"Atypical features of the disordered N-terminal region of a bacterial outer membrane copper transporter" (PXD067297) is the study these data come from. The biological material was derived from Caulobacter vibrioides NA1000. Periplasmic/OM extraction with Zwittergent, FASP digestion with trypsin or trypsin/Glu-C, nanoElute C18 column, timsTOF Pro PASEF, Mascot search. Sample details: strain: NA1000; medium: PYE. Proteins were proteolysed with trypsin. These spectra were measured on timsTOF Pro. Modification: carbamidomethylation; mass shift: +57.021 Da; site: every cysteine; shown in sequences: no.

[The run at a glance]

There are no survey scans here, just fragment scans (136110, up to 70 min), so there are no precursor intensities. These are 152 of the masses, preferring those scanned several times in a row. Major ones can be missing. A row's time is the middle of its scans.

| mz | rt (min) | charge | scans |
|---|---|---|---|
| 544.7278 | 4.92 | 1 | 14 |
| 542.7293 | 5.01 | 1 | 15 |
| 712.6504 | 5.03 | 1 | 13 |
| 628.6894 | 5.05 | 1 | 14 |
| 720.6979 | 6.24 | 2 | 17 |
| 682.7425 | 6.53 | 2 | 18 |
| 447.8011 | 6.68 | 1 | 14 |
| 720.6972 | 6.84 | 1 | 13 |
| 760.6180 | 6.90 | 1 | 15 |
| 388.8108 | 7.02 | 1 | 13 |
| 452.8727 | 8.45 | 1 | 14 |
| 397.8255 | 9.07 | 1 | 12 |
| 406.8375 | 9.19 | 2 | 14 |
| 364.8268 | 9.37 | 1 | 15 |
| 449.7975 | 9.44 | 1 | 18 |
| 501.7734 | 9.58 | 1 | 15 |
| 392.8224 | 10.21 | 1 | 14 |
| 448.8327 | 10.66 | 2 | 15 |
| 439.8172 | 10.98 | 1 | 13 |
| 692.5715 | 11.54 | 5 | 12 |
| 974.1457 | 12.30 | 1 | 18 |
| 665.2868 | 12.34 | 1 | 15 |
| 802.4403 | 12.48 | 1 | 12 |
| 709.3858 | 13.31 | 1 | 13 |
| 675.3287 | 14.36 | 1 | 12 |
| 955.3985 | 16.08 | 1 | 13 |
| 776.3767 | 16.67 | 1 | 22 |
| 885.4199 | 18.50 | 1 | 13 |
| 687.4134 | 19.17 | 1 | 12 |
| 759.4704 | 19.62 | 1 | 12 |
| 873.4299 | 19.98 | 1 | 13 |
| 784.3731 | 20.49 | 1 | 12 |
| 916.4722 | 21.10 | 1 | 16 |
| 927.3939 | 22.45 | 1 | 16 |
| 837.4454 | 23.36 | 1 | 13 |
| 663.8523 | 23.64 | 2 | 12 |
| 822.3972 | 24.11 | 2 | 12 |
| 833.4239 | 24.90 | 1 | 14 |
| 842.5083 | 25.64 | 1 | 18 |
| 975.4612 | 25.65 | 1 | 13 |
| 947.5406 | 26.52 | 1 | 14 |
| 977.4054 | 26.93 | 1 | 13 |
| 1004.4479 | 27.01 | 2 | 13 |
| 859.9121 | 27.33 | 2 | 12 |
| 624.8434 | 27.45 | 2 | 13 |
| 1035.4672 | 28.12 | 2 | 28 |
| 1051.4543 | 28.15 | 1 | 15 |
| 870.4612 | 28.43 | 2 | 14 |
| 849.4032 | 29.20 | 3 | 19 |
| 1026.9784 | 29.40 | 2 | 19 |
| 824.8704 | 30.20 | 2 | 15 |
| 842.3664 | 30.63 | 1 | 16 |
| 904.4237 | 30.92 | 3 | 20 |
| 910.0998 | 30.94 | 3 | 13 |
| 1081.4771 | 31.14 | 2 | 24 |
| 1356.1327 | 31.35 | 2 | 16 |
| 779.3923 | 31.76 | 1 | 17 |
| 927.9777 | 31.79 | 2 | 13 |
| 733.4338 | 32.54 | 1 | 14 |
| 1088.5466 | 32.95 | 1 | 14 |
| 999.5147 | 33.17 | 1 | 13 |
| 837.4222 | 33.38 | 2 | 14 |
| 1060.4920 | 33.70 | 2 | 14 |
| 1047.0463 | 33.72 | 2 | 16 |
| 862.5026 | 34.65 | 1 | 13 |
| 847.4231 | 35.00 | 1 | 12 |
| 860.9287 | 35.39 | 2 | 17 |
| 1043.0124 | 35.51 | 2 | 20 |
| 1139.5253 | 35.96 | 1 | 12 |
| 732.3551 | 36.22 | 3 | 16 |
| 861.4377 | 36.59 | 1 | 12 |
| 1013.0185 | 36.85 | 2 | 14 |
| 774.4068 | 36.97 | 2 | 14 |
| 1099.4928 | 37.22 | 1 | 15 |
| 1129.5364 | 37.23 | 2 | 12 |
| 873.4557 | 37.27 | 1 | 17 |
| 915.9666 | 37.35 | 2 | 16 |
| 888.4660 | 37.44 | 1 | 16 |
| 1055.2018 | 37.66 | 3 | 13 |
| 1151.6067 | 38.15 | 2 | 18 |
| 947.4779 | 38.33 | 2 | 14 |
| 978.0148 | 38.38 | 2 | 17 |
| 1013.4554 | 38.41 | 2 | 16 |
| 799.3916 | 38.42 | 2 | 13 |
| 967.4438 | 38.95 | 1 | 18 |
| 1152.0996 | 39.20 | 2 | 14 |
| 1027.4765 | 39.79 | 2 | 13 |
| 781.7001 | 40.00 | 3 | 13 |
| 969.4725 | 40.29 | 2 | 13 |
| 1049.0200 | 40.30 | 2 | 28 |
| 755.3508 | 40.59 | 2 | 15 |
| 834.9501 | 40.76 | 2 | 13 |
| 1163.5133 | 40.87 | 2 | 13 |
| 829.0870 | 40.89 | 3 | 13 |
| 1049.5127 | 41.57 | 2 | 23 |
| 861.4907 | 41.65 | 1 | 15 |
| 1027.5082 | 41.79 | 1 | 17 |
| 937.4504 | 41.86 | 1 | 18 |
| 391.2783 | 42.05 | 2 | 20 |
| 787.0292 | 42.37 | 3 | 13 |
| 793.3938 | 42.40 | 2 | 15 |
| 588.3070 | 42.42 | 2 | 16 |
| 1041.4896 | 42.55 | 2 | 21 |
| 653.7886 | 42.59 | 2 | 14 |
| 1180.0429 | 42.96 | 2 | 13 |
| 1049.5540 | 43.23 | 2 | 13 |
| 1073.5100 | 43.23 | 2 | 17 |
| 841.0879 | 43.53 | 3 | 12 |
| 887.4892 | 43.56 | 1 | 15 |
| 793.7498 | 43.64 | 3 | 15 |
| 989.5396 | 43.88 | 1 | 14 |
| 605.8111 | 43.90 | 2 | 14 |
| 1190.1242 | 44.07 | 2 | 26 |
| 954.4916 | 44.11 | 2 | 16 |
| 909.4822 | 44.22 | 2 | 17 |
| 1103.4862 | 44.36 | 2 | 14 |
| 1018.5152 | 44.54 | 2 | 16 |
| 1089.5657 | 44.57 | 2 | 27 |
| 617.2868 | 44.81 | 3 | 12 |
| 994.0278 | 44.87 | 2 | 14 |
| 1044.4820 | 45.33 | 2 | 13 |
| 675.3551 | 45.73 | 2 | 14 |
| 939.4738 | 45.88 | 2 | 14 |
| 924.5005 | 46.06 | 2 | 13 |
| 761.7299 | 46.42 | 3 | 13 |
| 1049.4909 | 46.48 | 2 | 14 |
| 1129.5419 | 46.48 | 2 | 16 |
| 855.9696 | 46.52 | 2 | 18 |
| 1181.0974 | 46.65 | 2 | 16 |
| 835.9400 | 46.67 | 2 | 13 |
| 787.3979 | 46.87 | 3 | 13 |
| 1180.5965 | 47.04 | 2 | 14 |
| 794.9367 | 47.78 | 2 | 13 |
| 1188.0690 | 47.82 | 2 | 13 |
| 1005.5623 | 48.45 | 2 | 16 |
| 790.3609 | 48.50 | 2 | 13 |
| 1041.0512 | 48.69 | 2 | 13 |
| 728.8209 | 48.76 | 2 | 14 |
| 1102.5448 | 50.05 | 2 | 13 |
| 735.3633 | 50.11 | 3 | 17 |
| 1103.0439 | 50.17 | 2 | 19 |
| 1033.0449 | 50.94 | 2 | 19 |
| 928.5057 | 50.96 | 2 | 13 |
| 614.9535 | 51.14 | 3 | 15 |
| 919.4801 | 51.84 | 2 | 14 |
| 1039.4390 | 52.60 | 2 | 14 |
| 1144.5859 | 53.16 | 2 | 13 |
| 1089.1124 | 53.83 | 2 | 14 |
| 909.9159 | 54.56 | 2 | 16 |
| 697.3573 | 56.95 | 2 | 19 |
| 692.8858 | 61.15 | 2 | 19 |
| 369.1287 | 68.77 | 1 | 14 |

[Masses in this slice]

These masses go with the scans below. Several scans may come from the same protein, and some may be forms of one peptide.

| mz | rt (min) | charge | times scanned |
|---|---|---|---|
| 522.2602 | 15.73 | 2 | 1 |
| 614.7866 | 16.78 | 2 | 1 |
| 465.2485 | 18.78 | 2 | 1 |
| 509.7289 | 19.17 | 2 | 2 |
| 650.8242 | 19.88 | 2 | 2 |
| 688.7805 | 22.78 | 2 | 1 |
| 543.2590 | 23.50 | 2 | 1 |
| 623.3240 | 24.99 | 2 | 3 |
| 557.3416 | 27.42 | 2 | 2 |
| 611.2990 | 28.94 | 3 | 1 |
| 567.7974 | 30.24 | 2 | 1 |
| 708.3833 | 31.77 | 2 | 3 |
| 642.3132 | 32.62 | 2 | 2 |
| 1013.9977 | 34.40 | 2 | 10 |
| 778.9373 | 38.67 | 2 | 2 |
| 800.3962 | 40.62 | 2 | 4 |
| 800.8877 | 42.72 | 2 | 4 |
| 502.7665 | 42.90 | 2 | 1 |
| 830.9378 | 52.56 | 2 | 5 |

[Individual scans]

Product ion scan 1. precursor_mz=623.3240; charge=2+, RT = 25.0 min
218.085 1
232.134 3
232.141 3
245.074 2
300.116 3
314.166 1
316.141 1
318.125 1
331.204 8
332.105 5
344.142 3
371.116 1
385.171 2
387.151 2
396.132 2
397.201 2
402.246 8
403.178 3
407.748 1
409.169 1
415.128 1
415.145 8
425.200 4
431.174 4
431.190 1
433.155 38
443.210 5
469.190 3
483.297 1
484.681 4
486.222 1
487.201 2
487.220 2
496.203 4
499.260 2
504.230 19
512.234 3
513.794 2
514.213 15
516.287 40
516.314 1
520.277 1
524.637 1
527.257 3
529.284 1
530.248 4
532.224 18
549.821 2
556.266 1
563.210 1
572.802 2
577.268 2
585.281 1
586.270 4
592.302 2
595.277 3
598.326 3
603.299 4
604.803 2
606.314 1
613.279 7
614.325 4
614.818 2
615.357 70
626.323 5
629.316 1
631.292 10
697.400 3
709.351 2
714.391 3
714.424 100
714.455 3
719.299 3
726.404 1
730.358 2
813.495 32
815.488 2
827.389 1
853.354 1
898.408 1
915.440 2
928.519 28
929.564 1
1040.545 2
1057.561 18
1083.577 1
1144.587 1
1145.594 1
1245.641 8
Fragment ions: y7 = 714.424; y6 = 615.357; y5 = 516.287; b4 = 433.155; y8 = 813.495; y9 = 928.519; a5 = 504.230; b5 = 532.224; y10 = 1057.561; b5-H2O = 514.213; b6 = 631.292; precursor = 1245.641; b4-H2O = 415.145; y4 = 402.246; y3 = 331.204; b6-H2O = 613.279; int EDVV = 443.210; int SED = 332.105; precursor-H2O²⁺ = 614.325; int SEDV = 431.174; a6 = 603.299; b3-H2O = 300.116; int EDV = 344.142; y6-NH3 = 598.326; y7-NH3 = 697.400; y2 = 232.141; y5-NH3 = 499.260; b7 = 730.358; int ED = 245.074; b9 = 915.440; y11²⁺ = 572.802; y10-NH3 = 1040.545; b3 = 318.125; y10²⁺ = 529.284; y10-H2O²⁺ = 520.277; b9-NH3 = 898.408; y11 = 1144.587; y11 isotope = 1145.594
Best hit: TSEDVVVNAVGR
Certainty: 99%

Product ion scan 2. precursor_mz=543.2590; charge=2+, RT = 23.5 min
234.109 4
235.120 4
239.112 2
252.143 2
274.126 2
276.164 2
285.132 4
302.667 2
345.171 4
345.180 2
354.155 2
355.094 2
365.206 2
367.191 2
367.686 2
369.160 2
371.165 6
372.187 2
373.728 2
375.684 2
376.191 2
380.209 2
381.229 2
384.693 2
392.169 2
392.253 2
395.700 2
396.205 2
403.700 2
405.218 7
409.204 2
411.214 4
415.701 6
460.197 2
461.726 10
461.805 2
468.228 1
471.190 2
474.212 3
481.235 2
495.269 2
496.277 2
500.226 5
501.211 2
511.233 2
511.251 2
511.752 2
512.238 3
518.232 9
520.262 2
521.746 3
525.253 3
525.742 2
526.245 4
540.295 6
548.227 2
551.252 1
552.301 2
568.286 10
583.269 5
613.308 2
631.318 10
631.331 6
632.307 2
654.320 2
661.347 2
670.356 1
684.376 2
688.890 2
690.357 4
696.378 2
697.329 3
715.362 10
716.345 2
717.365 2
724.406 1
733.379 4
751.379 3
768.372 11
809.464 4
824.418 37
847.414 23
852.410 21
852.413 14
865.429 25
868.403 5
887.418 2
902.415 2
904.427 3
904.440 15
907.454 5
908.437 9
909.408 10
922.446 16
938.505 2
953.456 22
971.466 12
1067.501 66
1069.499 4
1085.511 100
Fragment ions: precursor = 1085.511; a7 = 824.418; y7 = 865.429; y7-H2O = 847.414; b8 = 953.456; y8 = 922.446; y8-H2O = 904.440; b7 = 852.413; y6 = 768.372; b6 = 715.362; y8²⁺ = 461.726; b5 = 568.286; y5 = 631.318; y4 = 518.232; y3 = 371.165; a5 = 540.295; y4-H2O = 500.226; y2 = 234.109; int PHIFHT = 733.379; y6-H2O²⁺ = 375.684; y4-NH3 = 501.211; y5-H2O = 613.308; y6²⁺ = 384.693; int PHIF = 495.269; b8-H2O²⁺ = 468.228
Best hit: YGPHIFHTN
Certainty: 99%

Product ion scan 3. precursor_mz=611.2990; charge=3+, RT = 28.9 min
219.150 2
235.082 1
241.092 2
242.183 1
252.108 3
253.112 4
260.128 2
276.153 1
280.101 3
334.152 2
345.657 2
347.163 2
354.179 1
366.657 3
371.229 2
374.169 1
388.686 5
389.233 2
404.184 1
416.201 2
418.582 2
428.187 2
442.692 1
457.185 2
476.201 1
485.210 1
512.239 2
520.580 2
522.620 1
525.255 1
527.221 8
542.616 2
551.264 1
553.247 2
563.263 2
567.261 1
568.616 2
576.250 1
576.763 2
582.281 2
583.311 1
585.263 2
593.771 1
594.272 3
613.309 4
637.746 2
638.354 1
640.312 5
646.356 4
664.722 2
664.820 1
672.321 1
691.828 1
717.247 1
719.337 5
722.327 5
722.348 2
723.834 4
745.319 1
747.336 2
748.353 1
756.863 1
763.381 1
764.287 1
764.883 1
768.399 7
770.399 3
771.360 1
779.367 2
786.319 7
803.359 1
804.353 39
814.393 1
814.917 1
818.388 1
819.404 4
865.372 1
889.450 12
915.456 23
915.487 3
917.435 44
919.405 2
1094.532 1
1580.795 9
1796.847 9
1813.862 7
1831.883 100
Fragment ions: precursor = 1831.883; b8 = 917.435; b7 = 804.353; y8 = 915.456; y14 = 1580.795; int PGDWA = 527.221; b13²⁺ = 722.327; a6 = 719.337; y5 = 646.356; b2 = 252.108; y3 = 389.233; y3-H2O = 371.229; b3-NH3 = 334.152; b11-NH3²⁺ = 585.263; b6 = 747.336; y2 = 276.153; y12²⁺ = 691.828; y7 = 818.388; b6²⁺ = 374.169; b11²⁺ = 593.771; b2-NH3 = 235.082
Best hit: NHVVCHGIPGDWALKE
Certainty: 99%

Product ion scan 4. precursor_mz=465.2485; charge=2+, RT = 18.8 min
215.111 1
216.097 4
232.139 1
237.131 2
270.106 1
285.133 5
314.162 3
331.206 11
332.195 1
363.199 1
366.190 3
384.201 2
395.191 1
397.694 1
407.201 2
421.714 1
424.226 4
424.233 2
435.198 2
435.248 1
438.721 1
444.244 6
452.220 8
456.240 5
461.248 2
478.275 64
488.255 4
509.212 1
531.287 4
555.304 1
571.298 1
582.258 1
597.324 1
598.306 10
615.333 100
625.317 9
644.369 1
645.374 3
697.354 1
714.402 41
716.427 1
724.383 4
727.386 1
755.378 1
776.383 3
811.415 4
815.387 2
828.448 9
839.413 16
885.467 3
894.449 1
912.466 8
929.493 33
Fragment ions: y5 = 615.333; y4 = 478.275; y6 = 714.402; precursor = 929.493; y3 = 331.206; y5-NH3 = 598.306; y7 = 828.448; b4 = 452.220; int HF = 285.133; precursor-H2O²⁺ = 456.240; b2 = 216.097; y7-NH3 = 811.415; a4 = 424.226; int VHF = 384.201; b4-NH3 = 435.198; y4-NH3 = 461.248; y2 = 232.139; y2-NH3 = 215.111; a7 = 727.386; b7 = 755.378; b5-NH3 = 582.258
Best hit: TNVHFVGR
Certainty: 99%

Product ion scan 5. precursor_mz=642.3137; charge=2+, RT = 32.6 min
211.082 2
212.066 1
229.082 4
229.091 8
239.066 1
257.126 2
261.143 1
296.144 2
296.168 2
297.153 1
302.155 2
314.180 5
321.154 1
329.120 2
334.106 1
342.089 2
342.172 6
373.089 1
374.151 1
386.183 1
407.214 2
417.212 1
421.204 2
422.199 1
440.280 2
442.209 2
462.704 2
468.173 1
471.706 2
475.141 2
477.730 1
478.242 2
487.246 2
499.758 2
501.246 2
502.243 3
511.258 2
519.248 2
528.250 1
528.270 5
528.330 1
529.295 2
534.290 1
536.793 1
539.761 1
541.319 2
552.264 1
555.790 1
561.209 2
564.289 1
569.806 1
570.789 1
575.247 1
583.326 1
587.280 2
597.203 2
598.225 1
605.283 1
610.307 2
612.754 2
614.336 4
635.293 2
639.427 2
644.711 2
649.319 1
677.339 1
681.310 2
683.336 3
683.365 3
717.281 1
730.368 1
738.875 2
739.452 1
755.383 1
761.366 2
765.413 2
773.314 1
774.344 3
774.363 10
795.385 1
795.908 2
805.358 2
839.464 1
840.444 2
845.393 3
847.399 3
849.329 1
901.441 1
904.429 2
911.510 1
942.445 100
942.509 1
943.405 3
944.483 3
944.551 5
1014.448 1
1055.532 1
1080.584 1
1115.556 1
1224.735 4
Fragment ions: y7 = 942.445; y5 = 774.363; b3 = 229.091; b4 = 342.172; y8²⁺ = 528.270; a4 = 314.180; y4 = 614.336; y6 = 845.393; int LPAC = 442.209; b3-H2O = 211.082; y3 = 501.246; b3-NH3 = 212.066; b5-NH3 = 422.199; y2-NH3 = 321.154; y8 = 1055.532
Best hit: NGGLPACLYYR
Certainty: 99%

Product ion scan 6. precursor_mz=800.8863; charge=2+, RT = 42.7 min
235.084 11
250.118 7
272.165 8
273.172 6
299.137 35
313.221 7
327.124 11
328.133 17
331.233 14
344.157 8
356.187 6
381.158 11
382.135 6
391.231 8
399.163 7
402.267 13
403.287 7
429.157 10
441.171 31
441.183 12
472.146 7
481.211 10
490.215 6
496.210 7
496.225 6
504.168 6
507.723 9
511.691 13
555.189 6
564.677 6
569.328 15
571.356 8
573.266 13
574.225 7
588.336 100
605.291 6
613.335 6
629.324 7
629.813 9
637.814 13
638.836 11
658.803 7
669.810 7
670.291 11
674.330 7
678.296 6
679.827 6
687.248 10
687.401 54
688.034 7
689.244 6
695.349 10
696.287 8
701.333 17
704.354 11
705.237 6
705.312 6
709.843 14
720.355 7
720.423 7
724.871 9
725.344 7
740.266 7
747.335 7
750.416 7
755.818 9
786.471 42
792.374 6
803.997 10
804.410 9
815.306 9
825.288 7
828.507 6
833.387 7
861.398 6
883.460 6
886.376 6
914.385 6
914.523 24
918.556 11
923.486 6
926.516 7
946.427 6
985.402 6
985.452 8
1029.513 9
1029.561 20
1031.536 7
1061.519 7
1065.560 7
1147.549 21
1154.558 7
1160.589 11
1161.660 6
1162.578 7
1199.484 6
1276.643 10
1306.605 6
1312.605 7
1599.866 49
Fragment ions: y6 = 588.336; y7 = 687.401; y8 = 786.471; a2 = 299.137; b3 = 441.171; y9 = 914.523; y10 = 1029.561; y3 = 331.233; y4 = 402.267; y12²⁺ = 637.814; y11 = 1160.589; b5 = 687.248; b6 = 815.306; y3-H2O = 313.221; b4-NH3 = 555.189; b10 = 1199.484; precursor-NH3²⁺ = 792.374; a7 = 886.376; b7 = 914.385
Best hit: YYNMDQVVGQ[+0.9840]ALAK
Certainty: 98%

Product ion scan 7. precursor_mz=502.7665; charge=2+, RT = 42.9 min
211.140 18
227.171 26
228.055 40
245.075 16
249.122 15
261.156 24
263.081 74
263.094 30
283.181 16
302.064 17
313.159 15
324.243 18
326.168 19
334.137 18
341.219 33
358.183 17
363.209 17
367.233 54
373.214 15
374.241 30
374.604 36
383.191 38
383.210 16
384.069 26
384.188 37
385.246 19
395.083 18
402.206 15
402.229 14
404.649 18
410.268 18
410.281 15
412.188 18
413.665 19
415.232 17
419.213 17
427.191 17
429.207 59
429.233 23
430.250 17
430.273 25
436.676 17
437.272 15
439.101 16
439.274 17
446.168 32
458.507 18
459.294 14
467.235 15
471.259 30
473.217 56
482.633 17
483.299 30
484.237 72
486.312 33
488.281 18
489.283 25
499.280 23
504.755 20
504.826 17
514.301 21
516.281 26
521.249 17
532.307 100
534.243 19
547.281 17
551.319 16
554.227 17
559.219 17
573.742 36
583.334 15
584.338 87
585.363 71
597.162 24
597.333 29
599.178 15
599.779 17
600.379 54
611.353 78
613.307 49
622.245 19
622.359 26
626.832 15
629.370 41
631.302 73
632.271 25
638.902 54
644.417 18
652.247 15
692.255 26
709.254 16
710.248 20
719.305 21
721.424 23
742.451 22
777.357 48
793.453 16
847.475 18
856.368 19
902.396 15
Fragment ions: b5 = 532.307; b6-H2O = 611.353; y2 = 263.081; y6 = 631.302; y4 = 473.217; b6 = 629.370; b3 = 374.241; b2 = 227.171; b7 = 742.451; b5-H2O = 514.301; y2-H2O = 245.075
Best hit: IIFTGPIDE
Certainty: 90%

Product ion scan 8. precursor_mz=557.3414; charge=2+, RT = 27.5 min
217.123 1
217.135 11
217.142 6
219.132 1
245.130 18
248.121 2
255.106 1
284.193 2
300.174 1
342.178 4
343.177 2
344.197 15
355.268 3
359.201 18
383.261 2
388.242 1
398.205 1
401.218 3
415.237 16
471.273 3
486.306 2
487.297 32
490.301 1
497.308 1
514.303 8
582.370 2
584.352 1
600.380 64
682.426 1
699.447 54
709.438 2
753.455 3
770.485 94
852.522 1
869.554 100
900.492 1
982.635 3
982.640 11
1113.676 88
Fragment ions: y8 = 869.554; y7 = 770.485; precursor = 1113.676; y5 = 600.380; y6 = 699.447; y4 = 487.297; b2 = 245.130; y3 = 359.201; b4 = 415.237; b3 = 344.197; a2 = 217.135; y9 = 982.640; b5 = 514.303; y3-NH3 = 342.178; y7-NH3 = 753.455; y5-H2O = 582.370; a5 = 486.306; int IVAV = 383.261; b8 = 852.522; y6-NH3 = 682.426
Best hit: MIVAVIKPSR
Certainty: 99%

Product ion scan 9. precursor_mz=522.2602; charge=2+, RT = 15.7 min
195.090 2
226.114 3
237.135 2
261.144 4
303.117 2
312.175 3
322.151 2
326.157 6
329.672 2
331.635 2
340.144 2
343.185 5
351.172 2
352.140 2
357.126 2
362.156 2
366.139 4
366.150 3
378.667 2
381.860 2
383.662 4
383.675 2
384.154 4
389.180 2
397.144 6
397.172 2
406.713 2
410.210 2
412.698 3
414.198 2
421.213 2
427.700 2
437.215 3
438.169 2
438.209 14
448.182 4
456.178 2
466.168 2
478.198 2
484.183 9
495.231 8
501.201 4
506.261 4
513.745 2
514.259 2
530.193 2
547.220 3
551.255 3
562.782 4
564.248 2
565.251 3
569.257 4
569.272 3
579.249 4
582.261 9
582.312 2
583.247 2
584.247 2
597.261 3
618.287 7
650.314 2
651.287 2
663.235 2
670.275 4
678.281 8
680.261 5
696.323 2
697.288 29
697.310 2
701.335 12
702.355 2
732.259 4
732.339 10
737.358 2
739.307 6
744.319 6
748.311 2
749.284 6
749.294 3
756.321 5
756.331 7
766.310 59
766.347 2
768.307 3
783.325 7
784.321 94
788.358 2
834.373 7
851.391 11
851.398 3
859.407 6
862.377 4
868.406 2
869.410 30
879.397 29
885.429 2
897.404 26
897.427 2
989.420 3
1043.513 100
Fragment ions: no ion series assigned
Best hit: not identified

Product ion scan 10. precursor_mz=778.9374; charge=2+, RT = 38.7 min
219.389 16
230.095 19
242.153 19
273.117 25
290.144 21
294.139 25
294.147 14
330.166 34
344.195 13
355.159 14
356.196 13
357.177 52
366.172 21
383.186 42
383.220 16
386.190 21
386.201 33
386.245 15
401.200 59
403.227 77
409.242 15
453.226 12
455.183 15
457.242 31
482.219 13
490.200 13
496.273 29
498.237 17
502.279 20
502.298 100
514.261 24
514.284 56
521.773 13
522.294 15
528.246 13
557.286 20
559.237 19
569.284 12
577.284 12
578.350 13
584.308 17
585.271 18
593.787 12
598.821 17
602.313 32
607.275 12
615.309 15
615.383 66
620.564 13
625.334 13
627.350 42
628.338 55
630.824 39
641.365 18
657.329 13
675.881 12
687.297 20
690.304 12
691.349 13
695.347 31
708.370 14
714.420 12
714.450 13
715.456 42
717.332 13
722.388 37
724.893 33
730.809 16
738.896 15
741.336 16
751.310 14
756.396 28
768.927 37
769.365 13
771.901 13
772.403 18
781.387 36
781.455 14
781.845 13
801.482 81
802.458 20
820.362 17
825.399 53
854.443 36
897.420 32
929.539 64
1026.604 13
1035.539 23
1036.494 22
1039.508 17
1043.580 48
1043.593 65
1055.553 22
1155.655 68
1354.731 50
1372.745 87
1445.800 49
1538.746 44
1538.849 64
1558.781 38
Fragment ions: y4 = 502.298; y12 = 1372.745; y7 = 801.482; y3 = 403.227; y5 = 615.383; y8 = 929.539; b4 = 401.200; b5 = 514.284; b6 = 628.338; b8-H2O = 825.399; int Q[+0.9840]LN = 357.177; y12-H2O = 1354.731; y9 = 1043.580; b4-H2O = 383.186; y13²⁺ = 722.388; int SQ[+0.9840]L = 330.166; y3-NH3 = 386.201; b5-H2O = 496.273; b7 = 756.396; y2-NH3 = 273.117; b10 = 1055.553; y2 = 290.144; y9²⁺ = 522.294; y6 = 714.450
Best hit: IASQ[+0.9840]LNQSVLVIDR
Certainty: 95%

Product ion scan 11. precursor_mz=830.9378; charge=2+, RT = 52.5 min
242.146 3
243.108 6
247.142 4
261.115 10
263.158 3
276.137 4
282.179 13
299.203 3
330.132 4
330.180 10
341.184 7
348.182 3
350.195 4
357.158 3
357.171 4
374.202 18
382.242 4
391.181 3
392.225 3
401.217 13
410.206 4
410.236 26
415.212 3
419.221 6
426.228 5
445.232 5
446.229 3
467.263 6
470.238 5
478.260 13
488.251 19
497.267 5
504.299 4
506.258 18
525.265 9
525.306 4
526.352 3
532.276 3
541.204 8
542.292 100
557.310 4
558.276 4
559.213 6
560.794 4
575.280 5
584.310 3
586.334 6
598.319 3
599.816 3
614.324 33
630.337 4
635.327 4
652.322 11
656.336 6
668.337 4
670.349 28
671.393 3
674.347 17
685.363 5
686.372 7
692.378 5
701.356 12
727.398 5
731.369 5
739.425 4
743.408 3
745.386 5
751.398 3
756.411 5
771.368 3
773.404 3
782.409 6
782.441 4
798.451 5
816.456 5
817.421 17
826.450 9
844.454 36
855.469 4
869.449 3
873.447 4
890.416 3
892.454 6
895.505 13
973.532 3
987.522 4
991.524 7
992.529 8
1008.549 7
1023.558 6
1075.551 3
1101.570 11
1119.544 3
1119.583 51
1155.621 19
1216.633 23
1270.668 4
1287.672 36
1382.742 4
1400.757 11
Fragment ions: y6 = 542.292; b11 = 1119.583; b13 = 1287.672; b9 = 844.454; int PAGLFQ = 614.324; y7 = 670.349; int QPAI = 410.236; b12 = 1216.633; b5-H2O = 488.251; y12 = 1155.621; y4 = 374.202; b5 = 506.258; b7 = 674.347; y8 = 817.421; int PAI = 282.179; b4-H2O = 401.217; b14 = 1400.757; b11-H2O = 1101.570; b3-H2O = 330.180; y3 = 261.115; b9-H2O = 826.450; y6-NH3 = 525.265; b10 isotope = 992.529; b10 = 991.524; y3-H2O = 243.108; b4 = 419.221; b7-H2O = 656.336; int PAIQG = 467.263; b8 = 731.369; y5 = 445.232; a9 = 816.456; y10 = 987.522; b2 = 247.142; b14-H2O = 1382.742; y4-NH3 = 357.171
Best hit: VFTASPAGLFQPAIQGG
Certainty: 99%

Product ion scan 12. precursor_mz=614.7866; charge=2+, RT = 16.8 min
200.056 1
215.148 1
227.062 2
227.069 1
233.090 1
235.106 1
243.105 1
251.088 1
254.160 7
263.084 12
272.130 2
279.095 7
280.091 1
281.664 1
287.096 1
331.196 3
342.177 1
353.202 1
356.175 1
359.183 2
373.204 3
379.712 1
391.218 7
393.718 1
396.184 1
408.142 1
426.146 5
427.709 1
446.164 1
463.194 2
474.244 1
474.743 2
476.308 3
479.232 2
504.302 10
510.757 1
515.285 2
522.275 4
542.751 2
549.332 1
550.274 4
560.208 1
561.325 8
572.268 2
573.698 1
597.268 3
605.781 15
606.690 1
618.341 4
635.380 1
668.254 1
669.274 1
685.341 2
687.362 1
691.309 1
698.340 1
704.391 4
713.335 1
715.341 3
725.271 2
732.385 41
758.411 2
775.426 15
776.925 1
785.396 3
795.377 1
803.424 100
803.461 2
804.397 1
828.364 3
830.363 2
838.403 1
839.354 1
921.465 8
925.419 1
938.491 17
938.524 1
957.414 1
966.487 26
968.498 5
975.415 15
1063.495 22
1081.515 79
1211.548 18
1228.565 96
Fragment ions: b8 = 803.424; precursor = 1228.565; b10 = 1081.515; b7 = 732.385; b9 = 966.487; b10-H2O = 1063.495; a9 = 938.491; a8 = 775.426; precursor-H2O²⁺ = 605.781; y9 = 975.415; y2 = 263.084; b4 = 504.302; b5 = 561.325; int YD = 279.095; b3 = 391.218; b2 = 254.160; y3 = 426.146; b6 = 618.341; a7 = 704.391; b3-H2O = 373.204; a4 = 476.308; b9-H2O²⁺ = 474.743; y7 = 725.271; y9-H2O = 957.414; y6 = 668.254; int IGGN = 342.177; int AY = 235.106; y3-H2O = 408.142
Best hit: RPHIGGNAYDE
Certainty: 99%

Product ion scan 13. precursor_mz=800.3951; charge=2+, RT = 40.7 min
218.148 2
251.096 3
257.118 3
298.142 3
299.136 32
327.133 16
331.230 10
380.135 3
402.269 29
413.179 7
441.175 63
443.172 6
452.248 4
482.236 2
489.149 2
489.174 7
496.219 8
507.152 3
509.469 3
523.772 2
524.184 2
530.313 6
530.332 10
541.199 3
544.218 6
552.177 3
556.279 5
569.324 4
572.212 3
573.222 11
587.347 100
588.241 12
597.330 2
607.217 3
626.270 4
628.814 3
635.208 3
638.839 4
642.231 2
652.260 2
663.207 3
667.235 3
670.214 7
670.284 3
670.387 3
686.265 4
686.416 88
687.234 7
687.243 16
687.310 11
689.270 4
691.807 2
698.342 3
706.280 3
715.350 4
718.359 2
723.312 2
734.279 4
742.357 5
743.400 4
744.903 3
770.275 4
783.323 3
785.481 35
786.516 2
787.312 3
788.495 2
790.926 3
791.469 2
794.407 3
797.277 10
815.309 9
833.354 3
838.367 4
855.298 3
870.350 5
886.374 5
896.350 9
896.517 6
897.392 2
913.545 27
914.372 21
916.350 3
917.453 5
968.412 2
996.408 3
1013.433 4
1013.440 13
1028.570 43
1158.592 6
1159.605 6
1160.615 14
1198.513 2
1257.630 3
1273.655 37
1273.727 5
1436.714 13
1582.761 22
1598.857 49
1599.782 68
Relative to scan 6, the neutral mass is about 0.98 Da lighter. The peaks in common include that scan's b3, b5, b6, b7, y3 and y4. Shifted by that mass: that scan's b10 to 1198.513, y6 to 587.347, y7 to 686.416, y8 to 785.481, y9 to 913.545.
Fragment ions: y6 = 587.347; y7 = 686.416; precursor = 1599.782; b3 = 441.175; y10 = 1028.570; y12 = 1273.655; y8 = 785.481; a2 = 299.136; y4 = 402.269; y9 = 913.545; b7 = 914.372; b5 = 687.243; b2 = 327.133; b8 = 1013.440; y13 = 1436.714; y5 = 530.332; b6-H2O = 797.277; y3 = 331.230; b6 = 815.309; b7-H2O = 896.350; int NMDQ = 489.174; b5-NH3 = 670.214; a3 = 413.179; a4 = 544.218; y9-NH3 = 896.517; y11 = 1159.605; a7 = 886.374; b8-NH3 = 996.408; y12-NH3²⁺ = 628.814; b4 = 572.212; b10 = 1198.513; y2 = 218.148
Best hit: YYNMDQVVGQALAK
Certainty: 99%

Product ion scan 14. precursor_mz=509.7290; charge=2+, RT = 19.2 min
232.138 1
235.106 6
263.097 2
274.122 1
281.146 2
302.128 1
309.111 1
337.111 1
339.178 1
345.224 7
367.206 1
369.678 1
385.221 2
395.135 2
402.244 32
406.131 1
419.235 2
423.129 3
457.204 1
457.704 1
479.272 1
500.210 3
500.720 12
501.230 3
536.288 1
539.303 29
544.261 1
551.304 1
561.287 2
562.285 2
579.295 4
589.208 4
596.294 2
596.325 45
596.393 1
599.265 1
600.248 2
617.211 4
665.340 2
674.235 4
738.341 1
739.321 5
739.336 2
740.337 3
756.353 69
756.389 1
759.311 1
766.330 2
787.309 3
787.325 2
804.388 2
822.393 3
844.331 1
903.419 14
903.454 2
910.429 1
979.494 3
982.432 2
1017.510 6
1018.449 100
Fragment ions: precursor = 1018.449; y7 = 756.353; y6 = 596.325; y4 = 402.244; y5 = 539.303; y8 = 903.419; precursor-H2O²⁺ = 500.720; y3 = 345.224; a2 = 235.106; b5 = 617.211; b6 = 674.235; y6-NH3 = 579.295; b3 = 423.129; y7-NH3 = 739.336; a3 = 395.135; y4-NH3 = 385.221; b7 = 787.325; b8 = 844.331; y2 = 232.138; b5²⁺ = 309.111
Best hit: DFCGHGLGR
Certainty: 99%

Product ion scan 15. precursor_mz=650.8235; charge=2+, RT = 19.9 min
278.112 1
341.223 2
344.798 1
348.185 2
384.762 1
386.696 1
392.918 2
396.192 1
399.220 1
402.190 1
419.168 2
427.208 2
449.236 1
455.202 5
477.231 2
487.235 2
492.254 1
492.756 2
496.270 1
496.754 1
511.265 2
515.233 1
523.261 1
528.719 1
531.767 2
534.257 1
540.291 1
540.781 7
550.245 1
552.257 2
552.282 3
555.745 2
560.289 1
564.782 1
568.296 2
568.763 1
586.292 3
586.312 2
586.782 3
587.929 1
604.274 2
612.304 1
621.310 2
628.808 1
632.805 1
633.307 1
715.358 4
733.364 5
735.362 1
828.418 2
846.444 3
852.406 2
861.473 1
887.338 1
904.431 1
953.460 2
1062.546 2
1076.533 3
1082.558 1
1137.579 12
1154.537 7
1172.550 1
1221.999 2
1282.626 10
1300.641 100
Compared with scan 2, the neutral mass is about 215.13 Da heavier. Shared peaks include that scan's b5, b6, b7 and b8. Moved by the same mass, divided by the ion's charge: scan 2's y2 to 449.236 (y4 here), y3 to 586.292 (y5 here), y4 to 733.364 (y6 here), y5 to 846.444 (y7 here), y6²⁺ to 492.254 (y8²⁺ here).
Fragment ions: precursor = 1300.641; y10 = 1137.579; y9²⁺ = 540.781; b10 = 1154.537; y6 = 733.364; b4 = 455.202; b6 = 715.358; y5 = 586.292; y7 = 846.444; y3 = 348.185; b5 = 568.296; b8²⁺ = 477.231; b8 = 953.460; b7 = 852.406; a4 = 427.208; y9-H2O = 1062.546; y10-H2O²⁺ = 560.289; b10-H2O²⁺ = 568.763; y4 = 449.236; b9²⁺ = 534.257; y8²⁺ = 492.254; a5 = 540.291
Best hit: YGPHIFHTNSK
Certainty: 99%

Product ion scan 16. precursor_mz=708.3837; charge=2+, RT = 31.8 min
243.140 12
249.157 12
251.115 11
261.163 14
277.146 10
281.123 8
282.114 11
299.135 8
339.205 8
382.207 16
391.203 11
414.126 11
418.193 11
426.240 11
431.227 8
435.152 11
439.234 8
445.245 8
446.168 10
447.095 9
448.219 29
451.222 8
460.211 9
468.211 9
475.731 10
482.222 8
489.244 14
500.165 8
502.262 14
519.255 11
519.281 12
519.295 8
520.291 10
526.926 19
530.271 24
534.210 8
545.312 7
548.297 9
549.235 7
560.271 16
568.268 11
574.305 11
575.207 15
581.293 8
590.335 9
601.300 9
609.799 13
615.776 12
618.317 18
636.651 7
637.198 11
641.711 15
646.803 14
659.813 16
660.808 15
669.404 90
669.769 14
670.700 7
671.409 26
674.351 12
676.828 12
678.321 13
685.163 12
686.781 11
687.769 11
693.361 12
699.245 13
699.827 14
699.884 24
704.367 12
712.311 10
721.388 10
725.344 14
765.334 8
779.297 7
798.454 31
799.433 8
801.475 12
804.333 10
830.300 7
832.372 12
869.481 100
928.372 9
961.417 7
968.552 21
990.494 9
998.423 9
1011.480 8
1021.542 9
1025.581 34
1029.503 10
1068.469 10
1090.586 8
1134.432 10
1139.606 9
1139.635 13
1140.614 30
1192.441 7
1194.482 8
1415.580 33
Fragment ions: y8 = 869.481; y6 = 669.404; y10 = 1025.581; y7 = 798.454; b4 = 448.219; precursor-NH3²⁺ = 699.884; b5-NH3 = 530.271; y9 = 968.552; b6 = 618.317; int PVAN = 382.207; a2 = 249.157; b3 = 391.203; y8-H2O²⁺ = 426.240; b6-NH3 = 601.300; y11 = 1139.606
Best hit: YLNGVAEPVANIR
Certainty: 99%

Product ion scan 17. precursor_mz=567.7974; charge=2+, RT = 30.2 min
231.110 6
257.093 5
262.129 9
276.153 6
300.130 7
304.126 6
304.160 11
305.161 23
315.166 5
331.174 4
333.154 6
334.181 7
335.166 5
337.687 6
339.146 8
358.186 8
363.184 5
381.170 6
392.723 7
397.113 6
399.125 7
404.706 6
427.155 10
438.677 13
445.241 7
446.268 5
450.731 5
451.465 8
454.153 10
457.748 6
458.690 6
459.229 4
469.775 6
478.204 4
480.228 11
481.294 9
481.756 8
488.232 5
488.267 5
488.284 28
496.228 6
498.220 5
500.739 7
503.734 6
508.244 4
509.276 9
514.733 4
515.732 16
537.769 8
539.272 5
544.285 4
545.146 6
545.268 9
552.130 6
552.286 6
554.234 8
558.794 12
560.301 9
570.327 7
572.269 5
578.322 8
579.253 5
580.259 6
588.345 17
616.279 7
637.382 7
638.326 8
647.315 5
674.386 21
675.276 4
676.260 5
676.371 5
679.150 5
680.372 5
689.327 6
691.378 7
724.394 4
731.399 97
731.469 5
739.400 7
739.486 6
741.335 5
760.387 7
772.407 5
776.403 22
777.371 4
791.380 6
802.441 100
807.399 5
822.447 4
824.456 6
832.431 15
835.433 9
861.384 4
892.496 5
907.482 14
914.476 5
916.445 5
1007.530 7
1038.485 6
Fragment ions: y8 = 802.441; y7 = 731.399; y4 = 488.284; a4 = 305.161; y6 = 674.386; precursor-H2O²⁺ = 558.794; y2 = 304.160; y8-H2O²⁺ = 392.723; y5-NH3 = 570.327; b9 = 760.387; b4 = 333.154; int AGSV = 315.166; b8 = 647.315
Best hit: GAGFAGSVLAER
Certainty: 99%

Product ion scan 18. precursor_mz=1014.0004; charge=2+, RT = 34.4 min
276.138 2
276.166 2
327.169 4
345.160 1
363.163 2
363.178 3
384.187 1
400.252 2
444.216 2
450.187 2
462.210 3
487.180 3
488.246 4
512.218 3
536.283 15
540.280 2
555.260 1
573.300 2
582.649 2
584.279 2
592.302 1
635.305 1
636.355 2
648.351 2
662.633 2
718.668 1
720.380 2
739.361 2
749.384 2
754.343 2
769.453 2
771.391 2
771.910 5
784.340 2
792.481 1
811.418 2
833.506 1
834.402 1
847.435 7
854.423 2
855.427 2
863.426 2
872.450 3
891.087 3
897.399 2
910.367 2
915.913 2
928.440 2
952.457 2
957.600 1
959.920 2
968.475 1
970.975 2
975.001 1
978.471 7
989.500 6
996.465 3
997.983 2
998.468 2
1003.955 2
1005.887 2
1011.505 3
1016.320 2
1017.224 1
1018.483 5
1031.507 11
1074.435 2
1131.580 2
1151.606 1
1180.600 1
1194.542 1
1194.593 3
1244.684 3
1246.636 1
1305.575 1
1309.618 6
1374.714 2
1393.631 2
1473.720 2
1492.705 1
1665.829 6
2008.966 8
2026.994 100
Fragment ions: precursor = 2026.994; y4 = 536.283; y9 = 1031.507; y7 = 847.435; b9-H2O = 978.471; y10 = 1194.593; b9 = 996.465; b4-H2O = 444.216; y2 = 276.166; b3 = 363.163; b2 = 276.138; b14-H2O = 1473.720; b3-H2O = 345.160
Best hit: FQSVGTVNYPSPDVPYTR
Certainty: 75%

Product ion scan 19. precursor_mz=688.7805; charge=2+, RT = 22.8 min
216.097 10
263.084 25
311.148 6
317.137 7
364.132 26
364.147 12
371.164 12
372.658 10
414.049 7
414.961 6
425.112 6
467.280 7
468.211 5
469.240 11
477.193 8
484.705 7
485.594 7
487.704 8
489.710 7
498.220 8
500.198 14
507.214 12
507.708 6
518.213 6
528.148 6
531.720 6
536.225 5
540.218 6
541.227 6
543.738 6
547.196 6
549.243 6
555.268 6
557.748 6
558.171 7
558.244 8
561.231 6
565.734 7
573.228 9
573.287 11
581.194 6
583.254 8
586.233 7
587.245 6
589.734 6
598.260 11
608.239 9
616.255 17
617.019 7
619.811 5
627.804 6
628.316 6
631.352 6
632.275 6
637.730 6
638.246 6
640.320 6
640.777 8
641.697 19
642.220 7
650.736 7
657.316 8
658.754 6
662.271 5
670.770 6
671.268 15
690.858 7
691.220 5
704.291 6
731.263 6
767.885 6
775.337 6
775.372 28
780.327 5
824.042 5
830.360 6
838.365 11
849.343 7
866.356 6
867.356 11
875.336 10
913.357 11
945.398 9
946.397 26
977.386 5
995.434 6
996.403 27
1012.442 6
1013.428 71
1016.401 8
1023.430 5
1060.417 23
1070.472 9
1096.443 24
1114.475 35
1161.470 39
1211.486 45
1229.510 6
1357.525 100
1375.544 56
Fragment ions: b8 = 1013.428; b10-H2O = 1211.486; y9 = 1161.470; b9 = 1114.475; b8-NH3 = 996.403; y3 = 364.132; y2 = 263.084; y8 = 1060.417; b8²⁺ = 507.214; int FTD = 364.147; a7 = 838.365; b2 = 216.097; y7 = 945.398; b8-H2O²⁺ = 498.220; b7-NH3 = 849.343; b7 = 866.356; b5 = 547.196; b9²⁺ = 557.748; b10 = 1229.510; y6 = 830.360; b8-H2O = 995.434
Best hit: TNTDDRYFTDE
Certainty: 99%

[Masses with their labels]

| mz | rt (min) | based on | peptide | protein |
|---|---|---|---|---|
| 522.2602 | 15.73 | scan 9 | unknown | - |
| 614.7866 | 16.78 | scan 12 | RPHIGGNAYDE | UDP-galactopyranose mutase (A0A0H3C4Q9) |
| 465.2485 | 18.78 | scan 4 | TNVHFVGR | UDP-galactopyranose mutase (A0A0H3C4Q9) |
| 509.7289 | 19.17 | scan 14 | DFCGHGLGR | map |
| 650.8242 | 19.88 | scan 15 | YGPHIFHTNSK | UDP-galactopyranose mutase (A0A0H3C4Q9) |
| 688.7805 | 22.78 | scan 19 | TNTDDRYFTDE | UDP-galactopyranose mutase (A0A0H3C4Q9) |
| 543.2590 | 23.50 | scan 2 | YGPHIFHTN | UDP-galactopyranose mutase (A0A0H3C4Q9) |
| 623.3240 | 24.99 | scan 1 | TSEDVVVNAVGR | UDP-galactopyranose mutase (A0A0H3C4Q9) |
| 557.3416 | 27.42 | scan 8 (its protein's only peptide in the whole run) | MIVAVIKPSR | glnC (rests on one peptide) |
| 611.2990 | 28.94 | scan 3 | NHVVCHGIPGDWALKE | map |
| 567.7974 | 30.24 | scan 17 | GAGFAGSVLAER | UDP-galactopyranose mutase (A0A0H3C4Q9) |
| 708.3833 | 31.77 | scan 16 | YLNGVAEPVANIR | UDP-galactopyranose mutase (A0A0H3C4Q9) |
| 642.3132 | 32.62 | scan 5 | NGGLPACLYYR | map |
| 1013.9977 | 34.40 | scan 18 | FQSVGTVNYPSPDVPYTR (uncertain) | UDP-galactopyranose mutase (A0A0H3C4Q9), if the peptide is right |
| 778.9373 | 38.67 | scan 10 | IASQ[+0.9840]LNQSVLVIDR | UDP-galactopyranose mutase (A0A0H3C4Q9) |
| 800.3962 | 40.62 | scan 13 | YYNMDQVVGQALAK | UDP-galactopyranose mutase (A0A0H3C4Q9) |
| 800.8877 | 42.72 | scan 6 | YYNMDQVVGQ[+0.9840]ALAK | UDP-galactopyranose mutase (A0A0H3C4Q9) |
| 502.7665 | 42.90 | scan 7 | IIFTGPIDE | UDP-galactopyranose mutase (A0A0H3C4Q9) |
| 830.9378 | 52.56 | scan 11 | VFTASPAGLFQPAIQGG | map |

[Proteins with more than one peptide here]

- Scans 1, 2, 4, 6, 7, 10, 12, 13, 15, 16, 17 and 19: 11 peptides of UDP-galactopyranose mutase (CCNA_00465, A0A0H3C4Q9). These scans cover residues 13-49, 60-70, 124-148, 182-192, 234-242, 337-344 and 350-363 of its 370 residues. Scan 18 may belong here too.
- Scans 3, 5, 11 and 14: 4 peptides of Methionine aminopeptidase (map, A0A0H3C9X3). These scans cover residues 67-77, 88-103, 180-188 and 260-276 of its 276 residues.